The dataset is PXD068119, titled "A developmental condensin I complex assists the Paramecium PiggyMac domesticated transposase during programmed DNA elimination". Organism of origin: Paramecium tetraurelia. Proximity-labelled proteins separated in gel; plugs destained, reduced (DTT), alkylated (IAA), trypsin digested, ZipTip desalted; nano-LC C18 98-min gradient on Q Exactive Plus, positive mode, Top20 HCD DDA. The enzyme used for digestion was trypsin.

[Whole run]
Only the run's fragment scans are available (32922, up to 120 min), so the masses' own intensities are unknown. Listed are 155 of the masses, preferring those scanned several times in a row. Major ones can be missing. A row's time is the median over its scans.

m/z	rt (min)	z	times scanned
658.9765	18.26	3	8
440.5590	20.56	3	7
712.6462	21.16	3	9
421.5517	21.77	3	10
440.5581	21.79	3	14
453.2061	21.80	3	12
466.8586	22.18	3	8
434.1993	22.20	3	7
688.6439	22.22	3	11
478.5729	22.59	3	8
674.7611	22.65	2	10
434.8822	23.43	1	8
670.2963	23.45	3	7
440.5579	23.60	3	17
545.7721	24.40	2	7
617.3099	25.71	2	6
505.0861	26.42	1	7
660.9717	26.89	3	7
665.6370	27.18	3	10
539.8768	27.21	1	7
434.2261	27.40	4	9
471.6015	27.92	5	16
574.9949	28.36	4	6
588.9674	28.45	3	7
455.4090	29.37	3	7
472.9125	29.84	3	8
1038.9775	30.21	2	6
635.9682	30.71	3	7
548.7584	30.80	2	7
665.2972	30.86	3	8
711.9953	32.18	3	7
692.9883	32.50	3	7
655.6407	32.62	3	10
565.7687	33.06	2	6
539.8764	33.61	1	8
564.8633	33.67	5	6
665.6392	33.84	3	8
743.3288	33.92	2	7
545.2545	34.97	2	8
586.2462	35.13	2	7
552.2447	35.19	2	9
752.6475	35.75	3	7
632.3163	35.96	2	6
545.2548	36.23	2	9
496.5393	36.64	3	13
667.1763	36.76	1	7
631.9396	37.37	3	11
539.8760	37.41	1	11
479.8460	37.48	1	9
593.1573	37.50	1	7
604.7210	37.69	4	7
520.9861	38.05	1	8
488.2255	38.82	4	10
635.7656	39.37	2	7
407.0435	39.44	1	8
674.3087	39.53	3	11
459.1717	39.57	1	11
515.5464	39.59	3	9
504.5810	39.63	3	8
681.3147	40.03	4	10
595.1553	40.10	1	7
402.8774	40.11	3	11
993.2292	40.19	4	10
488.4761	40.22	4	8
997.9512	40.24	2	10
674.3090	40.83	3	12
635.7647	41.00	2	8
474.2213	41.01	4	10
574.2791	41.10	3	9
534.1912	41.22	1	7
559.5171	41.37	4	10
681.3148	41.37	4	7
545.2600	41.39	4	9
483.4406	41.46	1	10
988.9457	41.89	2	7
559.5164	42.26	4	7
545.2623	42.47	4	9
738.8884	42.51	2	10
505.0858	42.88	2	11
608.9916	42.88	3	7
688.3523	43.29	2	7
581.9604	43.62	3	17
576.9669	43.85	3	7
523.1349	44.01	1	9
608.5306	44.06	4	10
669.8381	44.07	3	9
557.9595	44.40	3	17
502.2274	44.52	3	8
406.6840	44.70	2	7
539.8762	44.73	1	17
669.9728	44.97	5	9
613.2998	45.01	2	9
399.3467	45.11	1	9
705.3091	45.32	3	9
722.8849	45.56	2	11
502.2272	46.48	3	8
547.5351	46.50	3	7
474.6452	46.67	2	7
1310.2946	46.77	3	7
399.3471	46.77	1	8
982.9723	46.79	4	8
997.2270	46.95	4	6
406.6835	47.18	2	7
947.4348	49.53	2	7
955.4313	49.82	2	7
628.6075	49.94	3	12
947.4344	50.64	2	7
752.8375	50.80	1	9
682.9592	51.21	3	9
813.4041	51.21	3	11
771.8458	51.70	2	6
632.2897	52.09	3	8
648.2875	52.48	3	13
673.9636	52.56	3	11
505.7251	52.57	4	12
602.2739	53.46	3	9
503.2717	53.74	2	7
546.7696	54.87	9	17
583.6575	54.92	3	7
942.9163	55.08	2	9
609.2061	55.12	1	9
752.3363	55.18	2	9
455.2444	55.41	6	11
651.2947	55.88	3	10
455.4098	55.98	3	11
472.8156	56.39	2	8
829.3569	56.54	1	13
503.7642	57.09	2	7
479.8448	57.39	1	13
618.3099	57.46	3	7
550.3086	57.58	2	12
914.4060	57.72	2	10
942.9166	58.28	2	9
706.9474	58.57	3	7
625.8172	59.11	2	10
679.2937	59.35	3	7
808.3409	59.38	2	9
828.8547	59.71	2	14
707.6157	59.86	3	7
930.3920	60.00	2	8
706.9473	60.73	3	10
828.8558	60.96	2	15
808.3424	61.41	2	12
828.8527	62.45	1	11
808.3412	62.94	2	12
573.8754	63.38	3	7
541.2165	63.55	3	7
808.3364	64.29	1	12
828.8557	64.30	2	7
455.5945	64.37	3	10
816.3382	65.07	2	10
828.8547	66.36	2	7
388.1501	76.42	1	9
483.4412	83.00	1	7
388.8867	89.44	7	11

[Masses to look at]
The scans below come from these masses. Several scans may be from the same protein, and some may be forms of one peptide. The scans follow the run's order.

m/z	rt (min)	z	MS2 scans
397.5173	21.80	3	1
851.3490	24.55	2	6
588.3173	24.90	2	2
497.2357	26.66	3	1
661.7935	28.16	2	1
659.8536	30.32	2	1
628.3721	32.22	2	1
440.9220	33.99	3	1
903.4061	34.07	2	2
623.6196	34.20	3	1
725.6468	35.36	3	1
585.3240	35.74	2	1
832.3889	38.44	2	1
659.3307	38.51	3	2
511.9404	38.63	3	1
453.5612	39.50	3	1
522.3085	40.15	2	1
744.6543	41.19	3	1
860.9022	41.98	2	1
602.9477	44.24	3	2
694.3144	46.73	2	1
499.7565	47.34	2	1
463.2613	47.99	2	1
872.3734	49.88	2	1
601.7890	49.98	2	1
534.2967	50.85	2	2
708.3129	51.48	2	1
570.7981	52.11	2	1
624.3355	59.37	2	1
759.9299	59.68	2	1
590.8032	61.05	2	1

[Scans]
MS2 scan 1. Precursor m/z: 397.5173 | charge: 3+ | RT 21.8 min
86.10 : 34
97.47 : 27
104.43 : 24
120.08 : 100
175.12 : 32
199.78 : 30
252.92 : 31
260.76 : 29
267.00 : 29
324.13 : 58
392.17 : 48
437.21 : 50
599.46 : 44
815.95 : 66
Labelled peaks:
y1 +R	175.12
y3 +GC(+57.02)	392.17
b3 +DHA	324.13
b4 +L	437.21
L/I immonium	86.10
F immonium	120.08
Possible sequences:
- DHALFSQGC(+57.02)R, probability 0.80
Protein: Isopropylmalate dehydrogenase-like domain-containing protein (GSPATT00013309001, A0D476), if the peptide is right

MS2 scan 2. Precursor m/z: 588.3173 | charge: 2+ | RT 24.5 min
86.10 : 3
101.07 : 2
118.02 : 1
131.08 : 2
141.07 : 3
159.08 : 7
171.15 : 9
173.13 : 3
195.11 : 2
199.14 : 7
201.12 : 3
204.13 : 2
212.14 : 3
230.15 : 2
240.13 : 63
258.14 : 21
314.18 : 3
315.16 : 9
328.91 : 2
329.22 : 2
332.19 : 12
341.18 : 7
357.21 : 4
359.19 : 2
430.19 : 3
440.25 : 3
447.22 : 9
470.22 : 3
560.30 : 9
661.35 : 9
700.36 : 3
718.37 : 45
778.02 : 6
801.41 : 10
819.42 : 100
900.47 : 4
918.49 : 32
Labelled peaks:
y2 +GK	204.13
y3 +Q	332.19
y4 +D	447.22
y5 +I	560.30
y6 +T	661.35
y7 +G	718.37
y8 +T	819.42
y9 +V	918.49
b2 +GT	159.08
b3 +V	258.14
b4 +V	357.21
y3-H2O	314.18
y3-NH3	315.16
y4-NH3	430.19
y7-H2O	700.36
y8-H2O	801.41
y9-H2O	900.47
b2-H2O	141.07
b3-H2O	240.13
b5-H2O	440.25
a2	131.08
a3	230.15
a4	329.22
int. VV-CO	171.15
int. TV-CO	173.13
int. VV	199.14
int. TV	201.12
L/I immonium	86.10
Possible sequences:
- GTVVTGTIDQGK, probability 0.99
Protein: Elongation factor Tu (GSPATT00026400001, A0EFI6)

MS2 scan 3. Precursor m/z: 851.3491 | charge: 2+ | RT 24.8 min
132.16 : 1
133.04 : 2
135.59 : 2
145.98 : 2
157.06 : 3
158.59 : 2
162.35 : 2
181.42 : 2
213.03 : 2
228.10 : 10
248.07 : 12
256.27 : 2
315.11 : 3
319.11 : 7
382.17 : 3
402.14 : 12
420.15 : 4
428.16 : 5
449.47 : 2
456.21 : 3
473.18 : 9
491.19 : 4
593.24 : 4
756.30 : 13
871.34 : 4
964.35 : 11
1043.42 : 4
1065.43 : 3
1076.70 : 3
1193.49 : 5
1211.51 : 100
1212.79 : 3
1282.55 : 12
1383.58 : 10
Labelled peaks:
y5	593.24
y6 +Y	756.30
y7 +D	871.34
y9 +TA	1043.42
y11 +PA	1211.51
y12 +A	1282.55
y13 +T	1383.58
b2 +SC(+57.02)	248.07
b3 +A	319.11
b4 +T	420.15
b5 +A	491.19
y11-H2O	1193.49
b4-H2O	402.14
b5-H2O	473.18
C(cam) immonium	133.04
Possible sequences:
- SC(+57.02)ATAPATADYDDDTK, probability 0.99
Protein: 51A surface protein (Q94710)

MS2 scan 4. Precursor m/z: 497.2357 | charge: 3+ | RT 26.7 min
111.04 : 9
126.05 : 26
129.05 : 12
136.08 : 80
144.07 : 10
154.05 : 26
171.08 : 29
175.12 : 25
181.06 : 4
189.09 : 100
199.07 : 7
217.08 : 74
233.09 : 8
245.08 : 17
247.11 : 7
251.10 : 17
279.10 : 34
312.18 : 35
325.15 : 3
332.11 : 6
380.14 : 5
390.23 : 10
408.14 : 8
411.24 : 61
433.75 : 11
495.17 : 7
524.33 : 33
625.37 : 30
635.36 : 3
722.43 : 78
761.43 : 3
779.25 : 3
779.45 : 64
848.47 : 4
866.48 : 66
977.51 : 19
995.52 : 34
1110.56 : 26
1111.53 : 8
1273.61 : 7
Labelled peaks:
y1 +R	175.12
y2 +H	312.18
y3 +V	411.24
y4 +I	524.33
y5 +T	625.37
y6 +P	722.43
y7 +G	779.45
y7++	390.23
y8 +S	866.48
y8++	433.75
y9 +E	995.52
y10 +D	1110.56
y11 +Y	1273.61
b2 +SE	217.08
b3 +Y	380.14
b4 +D	495.17
y8-H2O	848.47
y9-H2O	977.51
b2-H2O	199.07
a2	189.09
int. DE	245.08
int. YD-CO	251.10
int. YD	279.10
int. DES	332.11
int. EYD	408.14
Y immonium	136.08
Possible sequences:
- SEYDESGPTIVHR, probability 0.99
Protein: Actin 1 isoform 1 (act1-1, Q867E9)

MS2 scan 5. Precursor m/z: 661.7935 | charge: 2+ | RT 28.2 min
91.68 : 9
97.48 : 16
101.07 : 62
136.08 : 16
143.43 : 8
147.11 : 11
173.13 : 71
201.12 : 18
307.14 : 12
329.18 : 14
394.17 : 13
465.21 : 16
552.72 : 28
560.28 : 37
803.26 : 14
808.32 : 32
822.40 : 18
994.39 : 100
Labelled peaks:
y1 +K	147.11
y2 +C(+57.02)	307.14
y3 +S	394.17
y4 +A	465.21
y7 +NND	808.32
y8 +W	994.39
b2 +SL	201.12
b3 +Q	329.18
y9-H2O++	552.72
a2	173.13
Q immonium	101.07
Possible sequences:
- SLQWNNDASC(+57.02)K, probability 0.99
Protein: 51A surface protein (Q94710)

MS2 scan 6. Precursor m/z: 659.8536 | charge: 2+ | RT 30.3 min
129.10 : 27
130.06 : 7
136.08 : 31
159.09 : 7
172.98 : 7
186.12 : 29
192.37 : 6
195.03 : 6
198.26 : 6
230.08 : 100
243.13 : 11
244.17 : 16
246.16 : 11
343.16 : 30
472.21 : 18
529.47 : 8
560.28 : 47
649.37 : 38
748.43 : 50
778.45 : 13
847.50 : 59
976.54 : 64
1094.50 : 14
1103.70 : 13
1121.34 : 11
Labelled peaks:
y2 +PK	244.17
y6	649.37
y7 +V	748.43
y8 +V	847.50
y9 +E	976.54
b2 +DN	230.08
b3 +I	343.16
b4 +E	472.21
y1-H2O	129.10
int. GK	186.12
int. IE	243.13
Y immonium	136.08
Possible sequences:
- DNIEVVGYGKPK, probability 0.99
Protein: Elongation factor Tu (GSPATT00026400001, A0EFI6)

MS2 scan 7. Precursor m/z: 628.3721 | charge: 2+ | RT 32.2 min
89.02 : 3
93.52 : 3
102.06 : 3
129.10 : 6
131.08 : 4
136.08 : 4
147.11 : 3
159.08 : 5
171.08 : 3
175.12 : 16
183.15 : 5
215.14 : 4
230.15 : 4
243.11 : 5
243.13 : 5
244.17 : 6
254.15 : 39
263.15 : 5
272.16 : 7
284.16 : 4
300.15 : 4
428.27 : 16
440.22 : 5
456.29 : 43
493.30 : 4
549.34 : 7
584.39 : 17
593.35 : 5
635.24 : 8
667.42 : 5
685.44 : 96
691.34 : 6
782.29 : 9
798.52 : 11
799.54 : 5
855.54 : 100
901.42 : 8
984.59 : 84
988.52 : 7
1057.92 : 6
Labelled peaks:
y1 +R	175.12
y4 +PAI	456.29
y5 +K	584.39
y6 +T	685.44
y7 +I	798.52
y8 +G	855.54
y8++	428.27
y9 +E	984.59
y10++ +I	549.34
b2 +AS	159.08
b3 +I	272.16
y6-H2O	667.42
b3-H2O	254.15
b5-H2O	440.22
a2	131.08
a3	244.17
int. IT	215.14
int. TK	230.15
int. IE	243.13
int. IEG	300.15
E immonium	102.06
Possible sequences:
- ASIEGITKPAIR, probability 0.99
Protein: Histone H4 (GSPATT00001397001, A0BIZ4)

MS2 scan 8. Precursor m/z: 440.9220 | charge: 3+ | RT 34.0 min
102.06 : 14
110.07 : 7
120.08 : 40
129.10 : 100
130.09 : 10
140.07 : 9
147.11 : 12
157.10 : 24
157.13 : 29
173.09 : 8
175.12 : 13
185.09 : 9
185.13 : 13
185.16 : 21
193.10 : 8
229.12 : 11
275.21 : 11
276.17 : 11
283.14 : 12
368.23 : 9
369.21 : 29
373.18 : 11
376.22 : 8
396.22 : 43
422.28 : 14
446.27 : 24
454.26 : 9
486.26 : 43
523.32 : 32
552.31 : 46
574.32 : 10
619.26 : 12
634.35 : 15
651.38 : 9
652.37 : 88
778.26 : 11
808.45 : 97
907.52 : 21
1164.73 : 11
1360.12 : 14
Labelled peaks:
y1 +K	147.11
y2 +K	275.21
y3 +F	422.28
y4 +T	523.32
y5 +E	652.37
y6++ +V	376.22
y7 +G	808.45
y8 +V	907.52
y8++	454.26
y1-H2O	129.10
y1-NH3	130.09
y5-H2O	634.35
b3-H2O	283.14
b4-H2O	396.22
b6-H2O	552.31
b7-H2O	651.38
int. VG	157.10
int. AI-CO	157.13
int. TA	173.09
int. AI	185.13
int. VE	229.12
int. FK	276.17
E immonium	102.06
F immonium	120.08
Possible sequences:
- QTAIVGVETFKK, probability 0.99
Protein: Elongation factor Tu (GSPATT00026400001, A0EFI6)

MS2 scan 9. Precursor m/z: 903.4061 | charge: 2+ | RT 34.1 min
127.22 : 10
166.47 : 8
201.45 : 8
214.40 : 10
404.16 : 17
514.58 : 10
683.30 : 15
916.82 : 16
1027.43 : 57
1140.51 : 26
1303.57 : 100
Labelled peaks:
y6	683.30
y9 +TQD	1027.43
y10 +L	1140.51
y11 +Y	1303.57
b4	404.16
Possible sequences:
- ATC(+57.02)AVYLTQDSC(+57.02)TTSK, probability 0.90
Protein: 51A surface protein (Q94710)

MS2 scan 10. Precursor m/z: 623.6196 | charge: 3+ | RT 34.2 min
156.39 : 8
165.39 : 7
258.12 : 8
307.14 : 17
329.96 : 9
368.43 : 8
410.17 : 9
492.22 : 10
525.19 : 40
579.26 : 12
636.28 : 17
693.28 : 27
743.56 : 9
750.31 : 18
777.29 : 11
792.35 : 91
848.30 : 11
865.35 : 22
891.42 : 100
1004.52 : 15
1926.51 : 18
Labelled peaks:
y2 +C(+57.02)K	307.14
y4 +GQ	492.22
y5 +S	579.26
y6 +G	636.28
y7 +N	750.31
y8 +D	865.35
b4	525.19
b6 +PA	693.28
b7 +V	792.35
b8 +V	891.42
b9 +I	1004.52
y8-NH3	848.30
Possible sequences:
- (+42.01)-SEEHPAVVIDNGSGQC(+57.02)K, probability 0.99
Protein: Actin 1 isoform 1 (act1-1, Q867E9)

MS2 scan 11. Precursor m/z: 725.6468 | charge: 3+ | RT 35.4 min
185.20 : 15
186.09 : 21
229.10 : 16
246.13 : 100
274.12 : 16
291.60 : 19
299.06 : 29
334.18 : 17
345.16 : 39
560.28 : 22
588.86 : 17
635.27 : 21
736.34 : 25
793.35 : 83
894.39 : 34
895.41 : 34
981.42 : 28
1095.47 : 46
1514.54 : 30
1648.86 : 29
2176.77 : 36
Labelled peaks:
y5	635.27
y6 +T	736.34
y7 +G	793.35
y8 +T	894.39
y9 +S	981.42
y10 +N	1095.47
b2 +C(+57.02)I	274.12
b3 +A	345.16
a2	246.13
int. NA	186.09
Possible sequences:
- C(+57.02)IAYNAGC(+57.02)VANSTGTAC(+57.02)QEK, probability 0.90
Protein: 51A surface protein (Q94710)

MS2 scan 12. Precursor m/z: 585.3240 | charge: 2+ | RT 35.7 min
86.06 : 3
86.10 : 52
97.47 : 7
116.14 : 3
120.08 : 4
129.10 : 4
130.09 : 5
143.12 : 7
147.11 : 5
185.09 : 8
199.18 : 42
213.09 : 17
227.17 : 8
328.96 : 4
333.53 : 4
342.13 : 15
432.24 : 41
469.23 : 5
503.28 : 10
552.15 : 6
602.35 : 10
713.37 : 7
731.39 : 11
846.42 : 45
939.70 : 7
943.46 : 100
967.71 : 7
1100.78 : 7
Labelled peaks:
y1 +K	147.11
y4 +PTS	432.24
y5 +A	503.28
y6 +V	602.35
y7 +E	731.39
y8 +D	846.42
y9 +P	943.46
b2 +IL	227.17
y1-H2O	129.10
y1-NH3	130.09
y7-H2O	713.37
a2	199.18
int. PD-CO	185.09
int. PD	213.09
int. PDE	342.13
L/I immonium	86.10
Possible sequences:
- ILPDEVAPTSK, probability 0.99
Protein: Elongation factor Tu (GSPATT00026400001, A0EFI6)

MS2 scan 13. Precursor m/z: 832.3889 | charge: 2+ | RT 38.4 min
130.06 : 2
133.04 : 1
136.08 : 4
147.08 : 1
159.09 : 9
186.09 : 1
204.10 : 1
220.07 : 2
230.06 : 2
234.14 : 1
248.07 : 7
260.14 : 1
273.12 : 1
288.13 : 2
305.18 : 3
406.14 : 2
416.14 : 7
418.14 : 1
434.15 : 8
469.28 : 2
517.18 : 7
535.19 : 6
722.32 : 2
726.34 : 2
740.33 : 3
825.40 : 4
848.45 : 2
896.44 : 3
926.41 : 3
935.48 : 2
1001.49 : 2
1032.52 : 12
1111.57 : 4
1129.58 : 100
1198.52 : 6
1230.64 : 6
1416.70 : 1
Labelled peaks:
y2 +SK	234.14
y3 +A	305.18
y10	848.45
y11 +S	935.48
y12 +P	1032.52
y13 +P	1129.58
y14 +T	1230.64
y15 +W	1416.70
b2 +C(+57.02)S	248.07
b3 +W	434.15
b4 +T	535.19
y13-H2O	1111.57
b2-H2O	230.06
b3-H2O	416.14
b4-H2O	517.18
a1	133.04
a2	220.07
int. WT-CO	260.14
int. GSGA	273.12
int. WT	288.13
W immonium	159.09
Possible sequences:
- C(+57.02)SWTPPSGSGATAVASK, probability 0.99
Protein: 51A surface protein (Q94710)

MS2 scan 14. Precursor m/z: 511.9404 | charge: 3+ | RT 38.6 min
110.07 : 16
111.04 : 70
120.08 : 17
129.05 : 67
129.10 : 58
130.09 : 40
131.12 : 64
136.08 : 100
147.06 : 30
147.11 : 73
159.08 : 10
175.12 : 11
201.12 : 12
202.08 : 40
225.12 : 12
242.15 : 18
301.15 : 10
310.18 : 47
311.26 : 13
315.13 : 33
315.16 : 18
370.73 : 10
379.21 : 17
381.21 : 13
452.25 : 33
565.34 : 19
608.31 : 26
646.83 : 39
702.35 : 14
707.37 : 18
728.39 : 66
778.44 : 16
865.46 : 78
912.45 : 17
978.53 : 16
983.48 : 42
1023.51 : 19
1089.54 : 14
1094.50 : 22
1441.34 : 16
Labelled peaks:
y1 +K	147.11
y2 +Y	310.18
y3 +A	381.21
y4 +A	452.25
y5 +I	565.34
y6 +Y	728.39
y7 +H	865.46
y8 +L	978.53
y11++ +GEQ	646.83
b2 +IQ	242.15
y1-H2O	129.10
y1-NH3	130.09
y12-NH3++	702.35
b2-NH3	225.12
int. QGE	315.13
int. QLH	379.21
H immonium	110.07
Y immonium	136.08
Possible sequences:
- IQGEQLHYIAAYK, probability 0.99
Protein: SP-RING-type domain-containing protein (GSPATT00018663001, A0DN41)

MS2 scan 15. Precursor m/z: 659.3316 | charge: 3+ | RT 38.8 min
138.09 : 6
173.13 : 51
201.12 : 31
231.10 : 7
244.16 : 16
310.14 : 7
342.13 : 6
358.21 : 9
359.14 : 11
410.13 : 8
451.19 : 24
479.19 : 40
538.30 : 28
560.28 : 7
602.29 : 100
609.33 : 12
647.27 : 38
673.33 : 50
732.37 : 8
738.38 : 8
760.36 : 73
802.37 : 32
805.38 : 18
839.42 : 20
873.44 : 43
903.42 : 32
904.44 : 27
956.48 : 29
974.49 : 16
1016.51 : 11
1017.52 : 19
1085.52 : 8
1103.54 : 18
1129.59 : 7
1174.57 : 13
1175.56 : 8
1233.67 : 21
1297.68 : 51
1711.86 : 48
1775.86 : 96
Labelled peaks:
y2 +PK	244.16
y3 +N	358.21
y5 +PM(+15.99)	602.29
y6 +A	673.33
y7 +E	802.37
y8 +T	903.42
y9 +L	1016.51
y10 +L	1129.59
y12 +PA	1297.68
y16	1775.86
b2 +VT	201.12
y5-CH4SO	538.30
y6-CH4SO	609.33
y7-CH4SO	738.38
y8-CH4SO	839.42
y12-CH4SO	1233.67
y16-CH4SO	1711.86
a2	173.13
int. TE	231.10
int. PED	342.13
int. PM(+15.99)N	359.14
int. PEDH	479.19
int. PEDHPA	647.27
Possible sequences:
- VTPEDHPALLTEAPM(+15.99)NPK, probability 0.99
Protein: Actin 1 isoform 1 (act1-1, Q867E9)

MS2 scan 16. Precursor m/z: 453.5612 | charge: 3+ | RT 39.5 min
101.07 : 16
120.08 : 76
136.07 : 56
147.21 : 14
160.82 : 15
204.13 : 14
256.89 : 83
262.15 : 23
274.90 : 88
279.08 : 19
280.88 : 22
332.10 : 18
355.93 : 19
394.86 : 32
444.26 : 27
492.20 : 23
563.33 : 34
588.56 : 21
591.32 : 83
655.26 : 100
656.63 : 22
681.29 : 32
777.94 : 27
Labelled peaks:
y2 +SR	262.15
y4 +DD	492.20
y5 +Y	655.26
b4	444.26
b5 +F	591.32
a5	563.33
F immonium	120.08
Y immonium	136.07
Possible sequences:
- RISSFLYDDSR, probability 0.99
Protein: Histone H4 (GSPATT00001397001, A0BIZ4)

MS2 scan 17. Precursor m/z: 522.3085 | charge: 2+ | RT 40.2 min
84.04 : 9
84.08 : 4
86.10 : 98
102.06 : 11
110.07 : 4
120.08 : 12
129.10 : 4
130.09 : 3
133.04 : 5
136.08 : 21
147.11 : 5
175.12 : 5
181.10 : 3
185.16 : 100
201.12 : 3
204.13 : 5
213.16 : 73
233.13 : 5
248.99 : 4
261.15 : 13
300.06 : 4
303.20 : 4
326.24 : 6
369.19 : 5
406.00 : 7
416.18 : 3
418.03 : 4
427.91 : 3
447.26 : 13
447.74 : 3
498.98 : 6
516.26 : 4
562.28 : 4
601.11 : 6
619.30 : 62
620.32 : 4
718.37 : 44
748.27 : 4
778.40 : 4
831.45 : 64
Labelled peaks:
y1 +K	147.11
y2 +G	204.13
y3 +V	303.20
y5 +GS	447.26
y6 +D	562.28
y7 +G	619.30
y8 +V	718.37
y9 +I	831.45
b2 +LV	213.16
b3 +I	326.24
y1-H2O	129.10
y1-NH3	130.09
a2	185.16
K-NH3 immonium	84.08
L/I immonium	86.10
Possible sequences:
- LVIVGDGSVGK, probability 0.99
Protein: Uncharacterized protein (GSPATT00016748001, A0DH45)

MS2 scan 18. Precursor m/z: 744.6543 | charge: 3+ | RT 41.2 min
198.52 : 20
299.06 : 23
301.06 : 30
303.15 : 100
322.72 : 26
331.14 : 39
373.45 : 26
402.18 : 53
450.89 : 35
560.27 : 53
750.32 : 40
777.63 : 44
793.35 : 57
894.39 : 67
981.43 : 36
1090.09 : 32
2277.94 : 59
Labelled peaks:
y7	793.35
y8 +T	894.39
y9 +S	981.43
b2 +(+57.02)-C(+57.02)I	331.14
b3 +A	402.18
b6 +YNA	750.32
a2	303.15
Possible sequences:
- (+57.02)-C(+57.02)IAYNAGC(+57.02)VANSTGTAC(+57.02)QEK, probability 0.40
Protein: 51A surface protein (Q94710), if the peptide is right

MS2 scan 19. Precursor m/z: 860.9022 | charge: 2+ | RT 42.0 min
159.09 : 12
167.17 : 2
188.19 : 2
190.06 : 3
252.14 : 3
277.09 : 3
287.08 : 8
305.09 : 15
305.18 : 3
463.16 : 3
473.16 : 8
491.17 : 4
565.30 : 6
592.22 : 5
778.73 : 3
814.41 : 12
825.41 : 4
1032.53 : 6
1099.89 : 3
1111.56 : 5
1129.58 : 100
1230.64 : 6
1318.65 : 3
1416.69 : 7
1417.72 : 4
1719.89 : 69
Labelled peaks:
y3 +ASK	305.18
y12	1032.53
y13 +P	1129.58
y13++	565.30
y14 +T	1230.64
b2 +(+57.02)-C(+57.02)S	305.09
b3 +W	491.17
b4 +T	592.22
y13-H2O	1111.56
b2-H2O	287.08
b3-H2O	473.16
a1	190.06
a2	277.09
W immonium	159.09
Possible sequences:
- (+57.02)-C(+57.02)SWTPPSGSGATAVASK, probability 0.40
Protein: 51A surface protein (Q94710), if the peptide is right

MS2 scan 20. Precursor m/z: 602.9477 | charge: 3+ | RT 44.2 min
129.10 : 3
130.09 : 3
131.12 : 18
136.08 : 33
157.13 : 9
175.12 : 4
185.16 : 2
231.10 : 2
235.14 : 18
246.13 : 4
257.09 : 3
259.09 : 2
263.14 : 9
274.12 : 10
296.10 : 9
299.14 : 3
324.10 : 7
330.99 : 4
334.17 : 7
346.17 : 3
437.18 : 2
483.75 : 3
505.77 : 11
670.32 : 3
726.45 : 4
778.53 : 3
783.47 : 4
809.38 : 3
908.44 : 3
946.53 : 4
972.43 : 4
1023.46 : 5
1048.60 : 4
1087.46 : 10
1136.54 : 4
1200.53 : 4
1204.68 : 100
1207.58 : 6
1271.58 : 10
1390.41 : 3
Labelled peaks:
y7	972.43
y8 +D	1087.46
y10 +AL	1271.58
b2 +LC(+57.02)	274.12
b3 +Y	437.18
y1-H2O	129.10
y1-NH3	130.09
y8-CH4SO	1023.46
y9-CH4SO	1136.54
y10-CH4SO	1207.58
a2	246.13
int. YVA	334.17
Y immonium	136.08
Possible sequences:
- LC(+57.02)YVALDYEEEM(+15.99)KK, probability 0.99
Protein: Actin 1 isoform 1 (act1-1, Q867E9)

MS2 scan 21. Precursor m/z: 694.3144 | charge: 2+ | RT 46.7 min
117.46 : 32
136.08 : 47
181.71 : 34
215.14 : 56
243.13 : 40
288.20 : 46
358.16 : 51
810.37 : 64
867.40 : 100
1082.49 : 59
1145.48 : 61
Labelled peaks:
y2 +LR	288.20
y6	810.37
y7 +G	867.40
y9 +DY	1145.48
b2 +LE	243.13
b3 +D	358.16
a2	215.14
Y immonium	136.08
Possible sequences:
- LEDYGPYM(+15.99)DLR, probability 0.99
Protein: asparagine--tRNA ligase (GSPATT00017883001, A0DKI6)

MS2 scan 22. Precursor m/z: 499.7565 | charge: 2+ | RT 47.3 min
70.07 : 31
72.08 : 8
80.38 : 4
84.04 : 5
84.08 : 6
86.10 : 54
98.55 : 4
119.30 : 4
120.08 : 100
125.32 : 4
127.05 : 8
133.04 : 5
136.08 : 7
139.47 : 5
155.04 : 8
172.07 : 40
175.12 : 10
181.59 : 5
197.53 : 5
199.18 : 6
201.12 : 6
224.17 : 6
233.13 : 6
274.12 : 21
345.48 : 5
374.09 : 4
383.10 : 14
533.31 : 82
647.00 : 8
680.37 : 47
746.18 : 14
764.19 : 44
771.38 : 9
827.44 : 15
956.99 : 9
Labelled peaks:
y1 +R	175.12
y5	533.31
y6 +F	680.37
y7 +F	827.44
b2 +GN	172.07
b2-NH3	155.04
int. VT	201.12
V immonium	72.08
F immonium	120.08
Possible sequences:
- GNFFSAVTR, probability 0.99
Protein: asparagine--tRNA ligase (GSPATT00017883001, A0DKI6)

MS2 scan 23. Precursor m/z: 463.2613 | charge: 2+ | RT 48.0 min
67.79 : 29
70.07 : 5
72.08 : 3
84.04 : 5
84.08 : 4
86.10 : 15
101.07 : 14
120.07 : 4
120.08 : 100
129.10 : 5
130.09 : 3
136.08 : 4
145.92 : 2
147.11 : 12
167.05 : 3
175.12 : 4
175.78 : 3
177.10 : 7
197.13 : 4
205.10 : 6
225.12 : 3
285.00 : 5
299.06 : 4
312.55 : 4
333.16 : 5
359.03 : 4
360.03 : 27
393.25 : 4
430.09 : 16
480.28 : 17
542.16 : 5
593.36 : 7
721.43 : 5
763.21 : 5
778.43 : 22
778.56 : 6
Labelled peaks:
y1 +K	147.11
y3 +FV	393.25
y4 +S	480.28
y5 +I	593.36
y6 +Q	721.43
y7 +G	778.43
b2 +FG	205.10
b3 +Q	333.16
y1-H2O	129.10
y1-NH3	130.09
a2	177.10
V immonium	72.08
Q-NH3 immonium	84.04
K-NH3 immonium	84.08
L/I immonium	86.10
Q immonium	101.07
F immonium	120.08
Possible sequences:
- FGQISFVK, probability 0.99
Protein: Polyadenylate-binding protein (GSPATT00037691001, A0CEN5)

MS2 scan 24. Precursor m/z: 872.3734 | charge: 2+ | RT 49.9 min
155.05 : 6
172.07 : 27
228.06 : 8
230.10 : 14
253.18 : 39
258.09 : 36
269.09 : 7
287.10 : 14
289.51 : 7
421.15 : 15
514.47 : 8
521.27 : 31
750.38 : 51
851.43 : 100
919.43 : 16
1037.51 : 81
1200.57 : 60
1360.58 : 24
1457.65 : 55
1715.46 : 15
Labelled peaks:
y4	521.27
y7 +GTA	750.38
y8 +T	851.43
y9 +W	1037.51
y10 +Y	1200.57
y11 +C(+57.02)	1360.58
y12 +P	1457.65
b2 +NG	172.07
b3 +D	287.10
b2-NH3	155.05
b3-H2O	269.09
int. PC(+57.02)-CO	230.10
int. PC(+57.02)	258.09
int. PC(+57.02)Y	421.15
Possible sequences:
- NGDPC(+57.02)YWTGTAC(+57.02)ITK, probability 0.99
Protein: 51A surface protein (Q94710)

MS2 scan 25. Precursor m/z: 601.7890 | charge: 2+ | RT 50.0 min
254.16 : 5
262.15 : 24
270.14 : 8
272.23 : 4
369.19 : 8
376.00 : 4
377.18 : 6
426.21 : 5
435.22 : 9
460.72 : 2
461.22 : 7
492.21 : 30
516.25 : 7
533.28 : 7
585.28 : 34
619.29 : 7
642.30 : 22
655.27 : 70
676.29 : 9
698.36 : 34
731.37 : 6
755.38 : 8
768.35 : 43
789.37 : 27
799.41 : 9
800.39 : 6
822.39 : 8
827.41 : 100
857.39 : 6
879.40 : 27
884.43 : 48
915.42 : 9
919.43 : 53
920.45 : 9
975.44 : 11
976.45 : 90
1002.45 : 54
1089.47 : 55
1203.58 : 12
Relative to scan 16, the neutral mass is about 156.10 Da lighter. Recurring here: that scan's y2, y4 and y5. Shifted by that mass: that scan's b5 to 435.22 (b4 here).
Labelled peaks:
y2 +SR	262.15
y3 +D	377.18
y4 +D	492.21
y5 +Y	655.27
y6 +L	768.35
y7 +F	915.42
y8 +S	1002.45
y9 +S	1089.47
b4	435.22
b3-H2O	270.14
Possible sequences:
- ISSFLYDDSR, probability 0.99
Protein: Histone H4 (GSPATT00001397001, A0BIZ4)

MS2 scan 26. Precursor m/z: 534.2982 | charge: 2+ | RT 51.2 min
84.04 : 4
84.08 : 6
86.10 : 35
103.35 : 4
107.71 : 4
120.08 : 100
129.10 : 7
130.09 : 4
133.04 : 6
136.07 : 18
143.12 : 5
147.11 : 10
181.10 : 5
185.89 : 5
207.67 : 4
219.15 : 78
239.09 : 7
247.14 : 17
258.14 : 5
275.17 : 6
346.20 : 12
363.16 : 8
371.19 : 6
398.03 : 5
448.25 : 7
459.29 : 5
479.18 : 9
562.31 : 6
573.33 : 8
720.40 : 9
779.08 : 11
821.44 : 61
Labelled peaks:
y1 +K	147.11
y2 +Q	275.17
y3 +A	346.20
y4 +I	459.29
y5 +N	573.33
y6 +F	720.40
y7 +T	821.44
b2 +FV	247.14
y1-H2O	129.10
y1-NH3	130.09
y2-NH3	258.14
a2	219.15
int. TFN	363.16
Q-NH3 immonium	84.04
K-NH3 immonium	84.08
L/I immonium	86.10
F immonium	120.08
Possible sequences:
- FVTFNIAQK, probability 0.99
Protein: Uncharacterized protein (GSPATT00016748001, A0DH45)

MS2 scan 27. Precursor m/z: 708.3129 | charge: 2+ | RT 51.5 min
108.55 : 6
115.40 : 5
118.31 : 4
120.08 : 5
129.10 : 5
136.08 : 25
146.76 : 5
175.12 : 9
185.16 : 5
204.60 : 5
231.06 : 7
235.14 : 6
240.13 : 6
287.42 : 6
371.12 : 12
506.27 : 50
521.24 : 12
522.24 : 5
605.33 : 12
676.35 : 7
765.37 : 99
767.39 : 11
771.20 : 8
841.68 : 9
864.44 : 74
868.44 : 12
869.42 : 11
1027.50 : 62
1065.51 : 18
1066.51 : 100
Labelled peaks:
y1 +R	175.12
y4 +PAY	506.27
y5 +V	605.33
y6 +C(+57.02)	765.37
y7 +V	864.44
y8 +Y	1027.50
b2 +DD	231.06
b4-H2O	371.12
int. YVC(+57.02)V	522.24
Y immonium	136.08
Possible sequences:
- DDGTYVC(+57.02)VPAYR, probability 0.90
Protein: glutamate dehydrogenase [NAD(P)(+)] (GSPATT00015600001, A0DCF5)

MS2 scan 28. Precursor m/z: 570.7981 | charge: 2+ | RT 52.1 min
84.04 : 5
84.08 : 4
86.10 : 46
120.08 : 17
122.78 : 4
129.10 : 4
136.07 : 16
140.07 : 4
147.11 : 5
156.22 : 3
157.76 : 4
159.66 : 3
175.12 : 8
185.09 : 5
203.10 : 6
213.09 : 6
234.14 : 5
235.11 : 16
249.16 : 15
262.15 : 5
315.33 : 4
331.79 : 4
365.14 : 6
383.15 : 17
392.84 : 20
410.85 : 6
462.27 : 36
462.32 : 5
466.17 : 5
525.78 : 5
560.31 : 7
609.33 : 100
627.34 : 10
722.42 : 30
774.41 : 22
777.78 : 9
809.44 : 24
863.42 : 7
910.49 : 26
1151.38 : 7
Labelled peaks:
y1 +R	175.12
y2 +S	262.15
y4 +SI	462.27
y5 +F	609.33
y6 +L	722.42
y7 +S	809.44
y8 +T	910.49
b2-H2O	213.09
a2	203.10
int. FS	235.11
E-H2O immonium	84.04
L/I immonium	86.10
F immonium	120.08
Possible sequences:
- ETTSLFSISR, probability 0.99
Protein: Ammonium transporter AmtB-like domain-containing protein (GSPATT00003263001, A0DZ27)

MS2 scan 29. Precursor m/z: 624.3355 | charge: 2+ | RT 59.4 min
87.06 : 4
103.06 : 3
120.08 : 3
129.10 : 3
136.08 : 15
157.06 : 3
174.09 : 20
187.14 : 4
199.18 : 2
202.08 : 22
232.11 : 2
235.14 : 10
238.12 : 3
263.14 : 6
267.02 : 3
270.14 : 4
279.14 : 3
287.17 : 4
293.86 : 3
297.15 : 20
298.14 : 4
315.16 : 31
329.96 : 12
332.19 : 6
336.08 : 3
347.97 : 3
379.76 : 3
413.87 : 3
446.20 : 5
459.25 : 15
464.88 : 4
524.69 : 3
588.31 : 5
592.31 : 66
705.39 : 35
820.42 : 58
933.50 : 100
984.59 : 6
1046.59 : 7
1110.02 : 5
Labelled peaks:
y4	332.19
y6 +PY	592.31
y7 +L	705.39
y8 +D	820.42
y9 +L	933.50
y10 +I	1046.59
b2 +NS	202.08
b3 +I	315.16
y1-H2O	129.10
b3-H2O	297.15
b3-NH3	298.14
a1	87.06
a2	174.09
a3	287.17
int. PYGGA	446.20
Y immonium	136.08
Possible sequences:
- NSILDLPYGGAK, probability 0.99
Protein: glutamate dehydrogenase [NAD(P)(+)] (GSPATT00015600001, A0DCF5)

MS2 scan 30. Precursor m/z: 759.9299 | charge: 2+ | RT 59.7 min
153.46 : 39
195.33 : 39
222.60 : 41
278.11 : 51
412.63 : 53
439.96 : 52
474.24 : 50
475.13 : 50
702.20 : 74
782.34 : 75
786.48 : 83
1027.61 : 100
Labelled peaks:
y7	786.48
y9 +LQ	1027.61
b2 +YN	278.11
b4-H2O	474.24
Possible sequences:
- YNTLLQQSPLLTK, probability 0.90
Protein: Uncharacterized protein (GSPATT00021509001, A0DXW8)

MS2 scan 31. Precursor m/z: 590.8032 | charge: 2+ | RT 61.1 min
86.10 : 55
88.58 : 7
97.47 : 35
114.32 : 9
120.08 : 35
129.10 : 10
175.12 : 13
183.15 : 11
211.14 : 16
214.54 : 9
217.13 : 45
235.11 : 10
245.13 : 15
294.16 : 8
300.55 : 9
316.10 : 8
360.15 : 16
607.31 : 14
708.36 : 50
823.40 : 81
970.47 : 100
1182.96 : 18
Labelled peaks:
y1 +R	175.12
y5	607.31
y6 +T	708.36
y7 +D	823.40
y8 +F	970.47
b2 +LP	211.14
a2	183.15
int. PF-CO	217.13
int. PF	245.13
int. PFD	360.15
L/I immonium	86.10
F immonium	120.08
Possible sequences:
- LPFDTSTPFR, probability 0.99
Protein: Uncharacterized protein (GSPATT00021509001, A0DXW8)

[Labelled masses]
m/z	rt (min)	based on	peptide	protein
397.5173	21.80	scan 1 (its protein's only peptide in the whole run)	DHALFSQGC(+57.02)R (uncertain)	Isopropylmalate dehydrogenase-like domain-containing protein (A0D476), if the peptide is right (rests on one peptide)
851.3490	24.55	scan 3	SC(+57.02)ATAPATADYDDDTK	51A surface protein (Q94710)
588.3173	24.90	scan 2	GTVVTGTIDQGK	Elongation factor Tu (A0EFI6)
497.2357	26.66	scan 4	SEYDESGPTIVHR	act1-1
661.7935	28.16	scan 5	SLQWNNDASC(+57.02)K	51A surface protein (Q94710)
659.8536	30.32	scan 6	DNIEVVGYGKPK	Elongation factor Tu (A0EFI6)
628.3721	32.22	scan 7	ASIEGITKPAIR	Histone H4 (A0BIZ4)
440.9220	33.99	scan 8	QTAIVGVETFKK	Elongation factor Tu (A0EFI6)
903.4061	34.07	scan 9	ATC(+57.02)AVYLTQDSC(+57.02)TTSK	51A surface protein (Q94710)
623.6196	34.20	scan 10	(+42.01)-SEEHPAVVIDNGSGQC(+57.02)K	act1-1
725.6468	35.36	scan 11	C(+57.02)IAYNAGC(+57.02)VANSTGTAC(+57.02)QEK	51A surface protein (Q94710)
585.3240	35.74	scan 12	ILPDEVAPTSK	Elongation factor Tu (A0EFI6)
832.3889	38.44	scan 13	C(+57.02)SWTPPSGSGATAVASK	51A surface protein (Q94710)
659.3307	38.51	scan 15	VTPEDHPALLTEAPM(+15.99)NPK	act1-1
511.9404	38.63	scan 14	IQGEQLHYIAAYK	SP-RING-type domain-containing protein (A0DN41)
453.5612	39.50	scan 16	RISSFLYDDSR	Histone H4 (A0BIZ4)
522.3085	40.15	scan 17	LVIVGDGSVGK	Uncharacterized protein (A0DH45)
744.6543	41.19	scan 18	(+57.02)-C(+57.02)IAYNAGC(+57.02)VANSTGTAC(+57.02)QEK (only a guess)	51A surface protein (Q94710), if the peptide is right
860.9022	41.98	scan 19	(+57.02)-C(+57.02)SWTPPSGSGATAVASK (only a guess)	51A surface protein (Q94710), if the peptide is right
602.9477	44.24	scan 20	LC(+57.02)YVALDYEEEM(+15.99)KK	act1-1
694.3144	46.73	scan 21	LEDYGPYM(+15.99)DLR	asparagine--tRNA ligase (A0DKI6)
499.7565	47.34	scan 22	GNFFSAVTR	asparagine--tRNA ligase (A0DKI6)
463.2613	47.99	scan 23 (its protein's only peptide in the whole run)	FGQISFVK	Polyadenylate-binding protein (A0CEN5) (rests on one peptide)
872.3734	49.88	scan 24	NGDPC(+57.02)YWTGTAC(+57.02)ITK	51A surface protein (Q94710)
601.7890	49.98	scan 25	ISSFLYDDSR	Histone H4 (A0BIZ4)
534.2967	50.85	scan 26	FVTFNIAQK	Uncharacterized protein (A0DH45)
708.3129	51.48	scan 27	DDGTYVC(+57.02)VPAYR	glutamate dehydrogenase [NAD(P)(+)] (A0DCF5)
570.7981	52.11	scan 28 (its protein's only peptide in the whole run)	ETTSLFSISR	Ammonium transporter AmtB-like domain-containing protein (A0DZ27) (rests on one peptide)
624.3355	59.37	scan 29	NSILDLPYGGAK	glutamate dehydrogenase [NAD(P)(+)] (A0DCF5)
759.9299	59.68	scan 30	YNTLLQQSPLLTK	Uncharacterized protein (A0DXW8)
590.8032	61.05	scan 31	LPFDTSTPFR	Uncharacterized protein (A0DXW8)

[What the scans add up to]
- Scans 2, 6, 8 and 12: 4 peptides of Elongation factor Tu (GSPATT00026400001, A0EFI6). These scans cover residues 246-257, 262-285 and 406-416 of its 471 residues.
- Scans 3, 5, 9, 11, 13 and 24: 6 peptides of 51A surface protein (Q94710). These scans cover residues 1118-1133, 1241-1260, 1976-1991, 2029-2043, 2289-2299 and 2591-2607 of its 2717 residues. Scans 18 and 19 may belong here too.
- Scans 4, 10, 15 and 20: 4 peptides of Actin 1 isoform 1 (act1-1, Q867E9). These scans cover residues 2-18, 96-113, 216-229 and 360-372 of its 375 residues.
- Scans 7, 16 and 25: 3 peptides of Histone H4 (GSPATT00001397001, A0BIZ4). These scans cover residues 24-35 and 45-55 of its 102 residues.
- Scans 17 and 26: 2 peptides of Uncharacterized protein (GSPATT00016748001, A0DH45). These scans cover residues 378-388 and 502-510 of its 582 residues.
- Scans 21 and 22: 2 peptides of asparagine--tRNA ligase (GSPATT00017883001, A0DKI6). These scans cover residues 128-136 and 417-427 of its 469 residues.
- Scans 27 and 29: 2 peptides of glutamate dehydrogenase [NAD(P)(+)] (GSPATT00015600001, A0DCF5). These scans cover residues 67-78 and 114-125 of its 275 residues.
- Scans 30 and 31: 2 peptides of Uncharacterized protein (GSPATT00021509001, A0DXW8). These scans cover residues 7-19 and 86-95 of its 187 residues.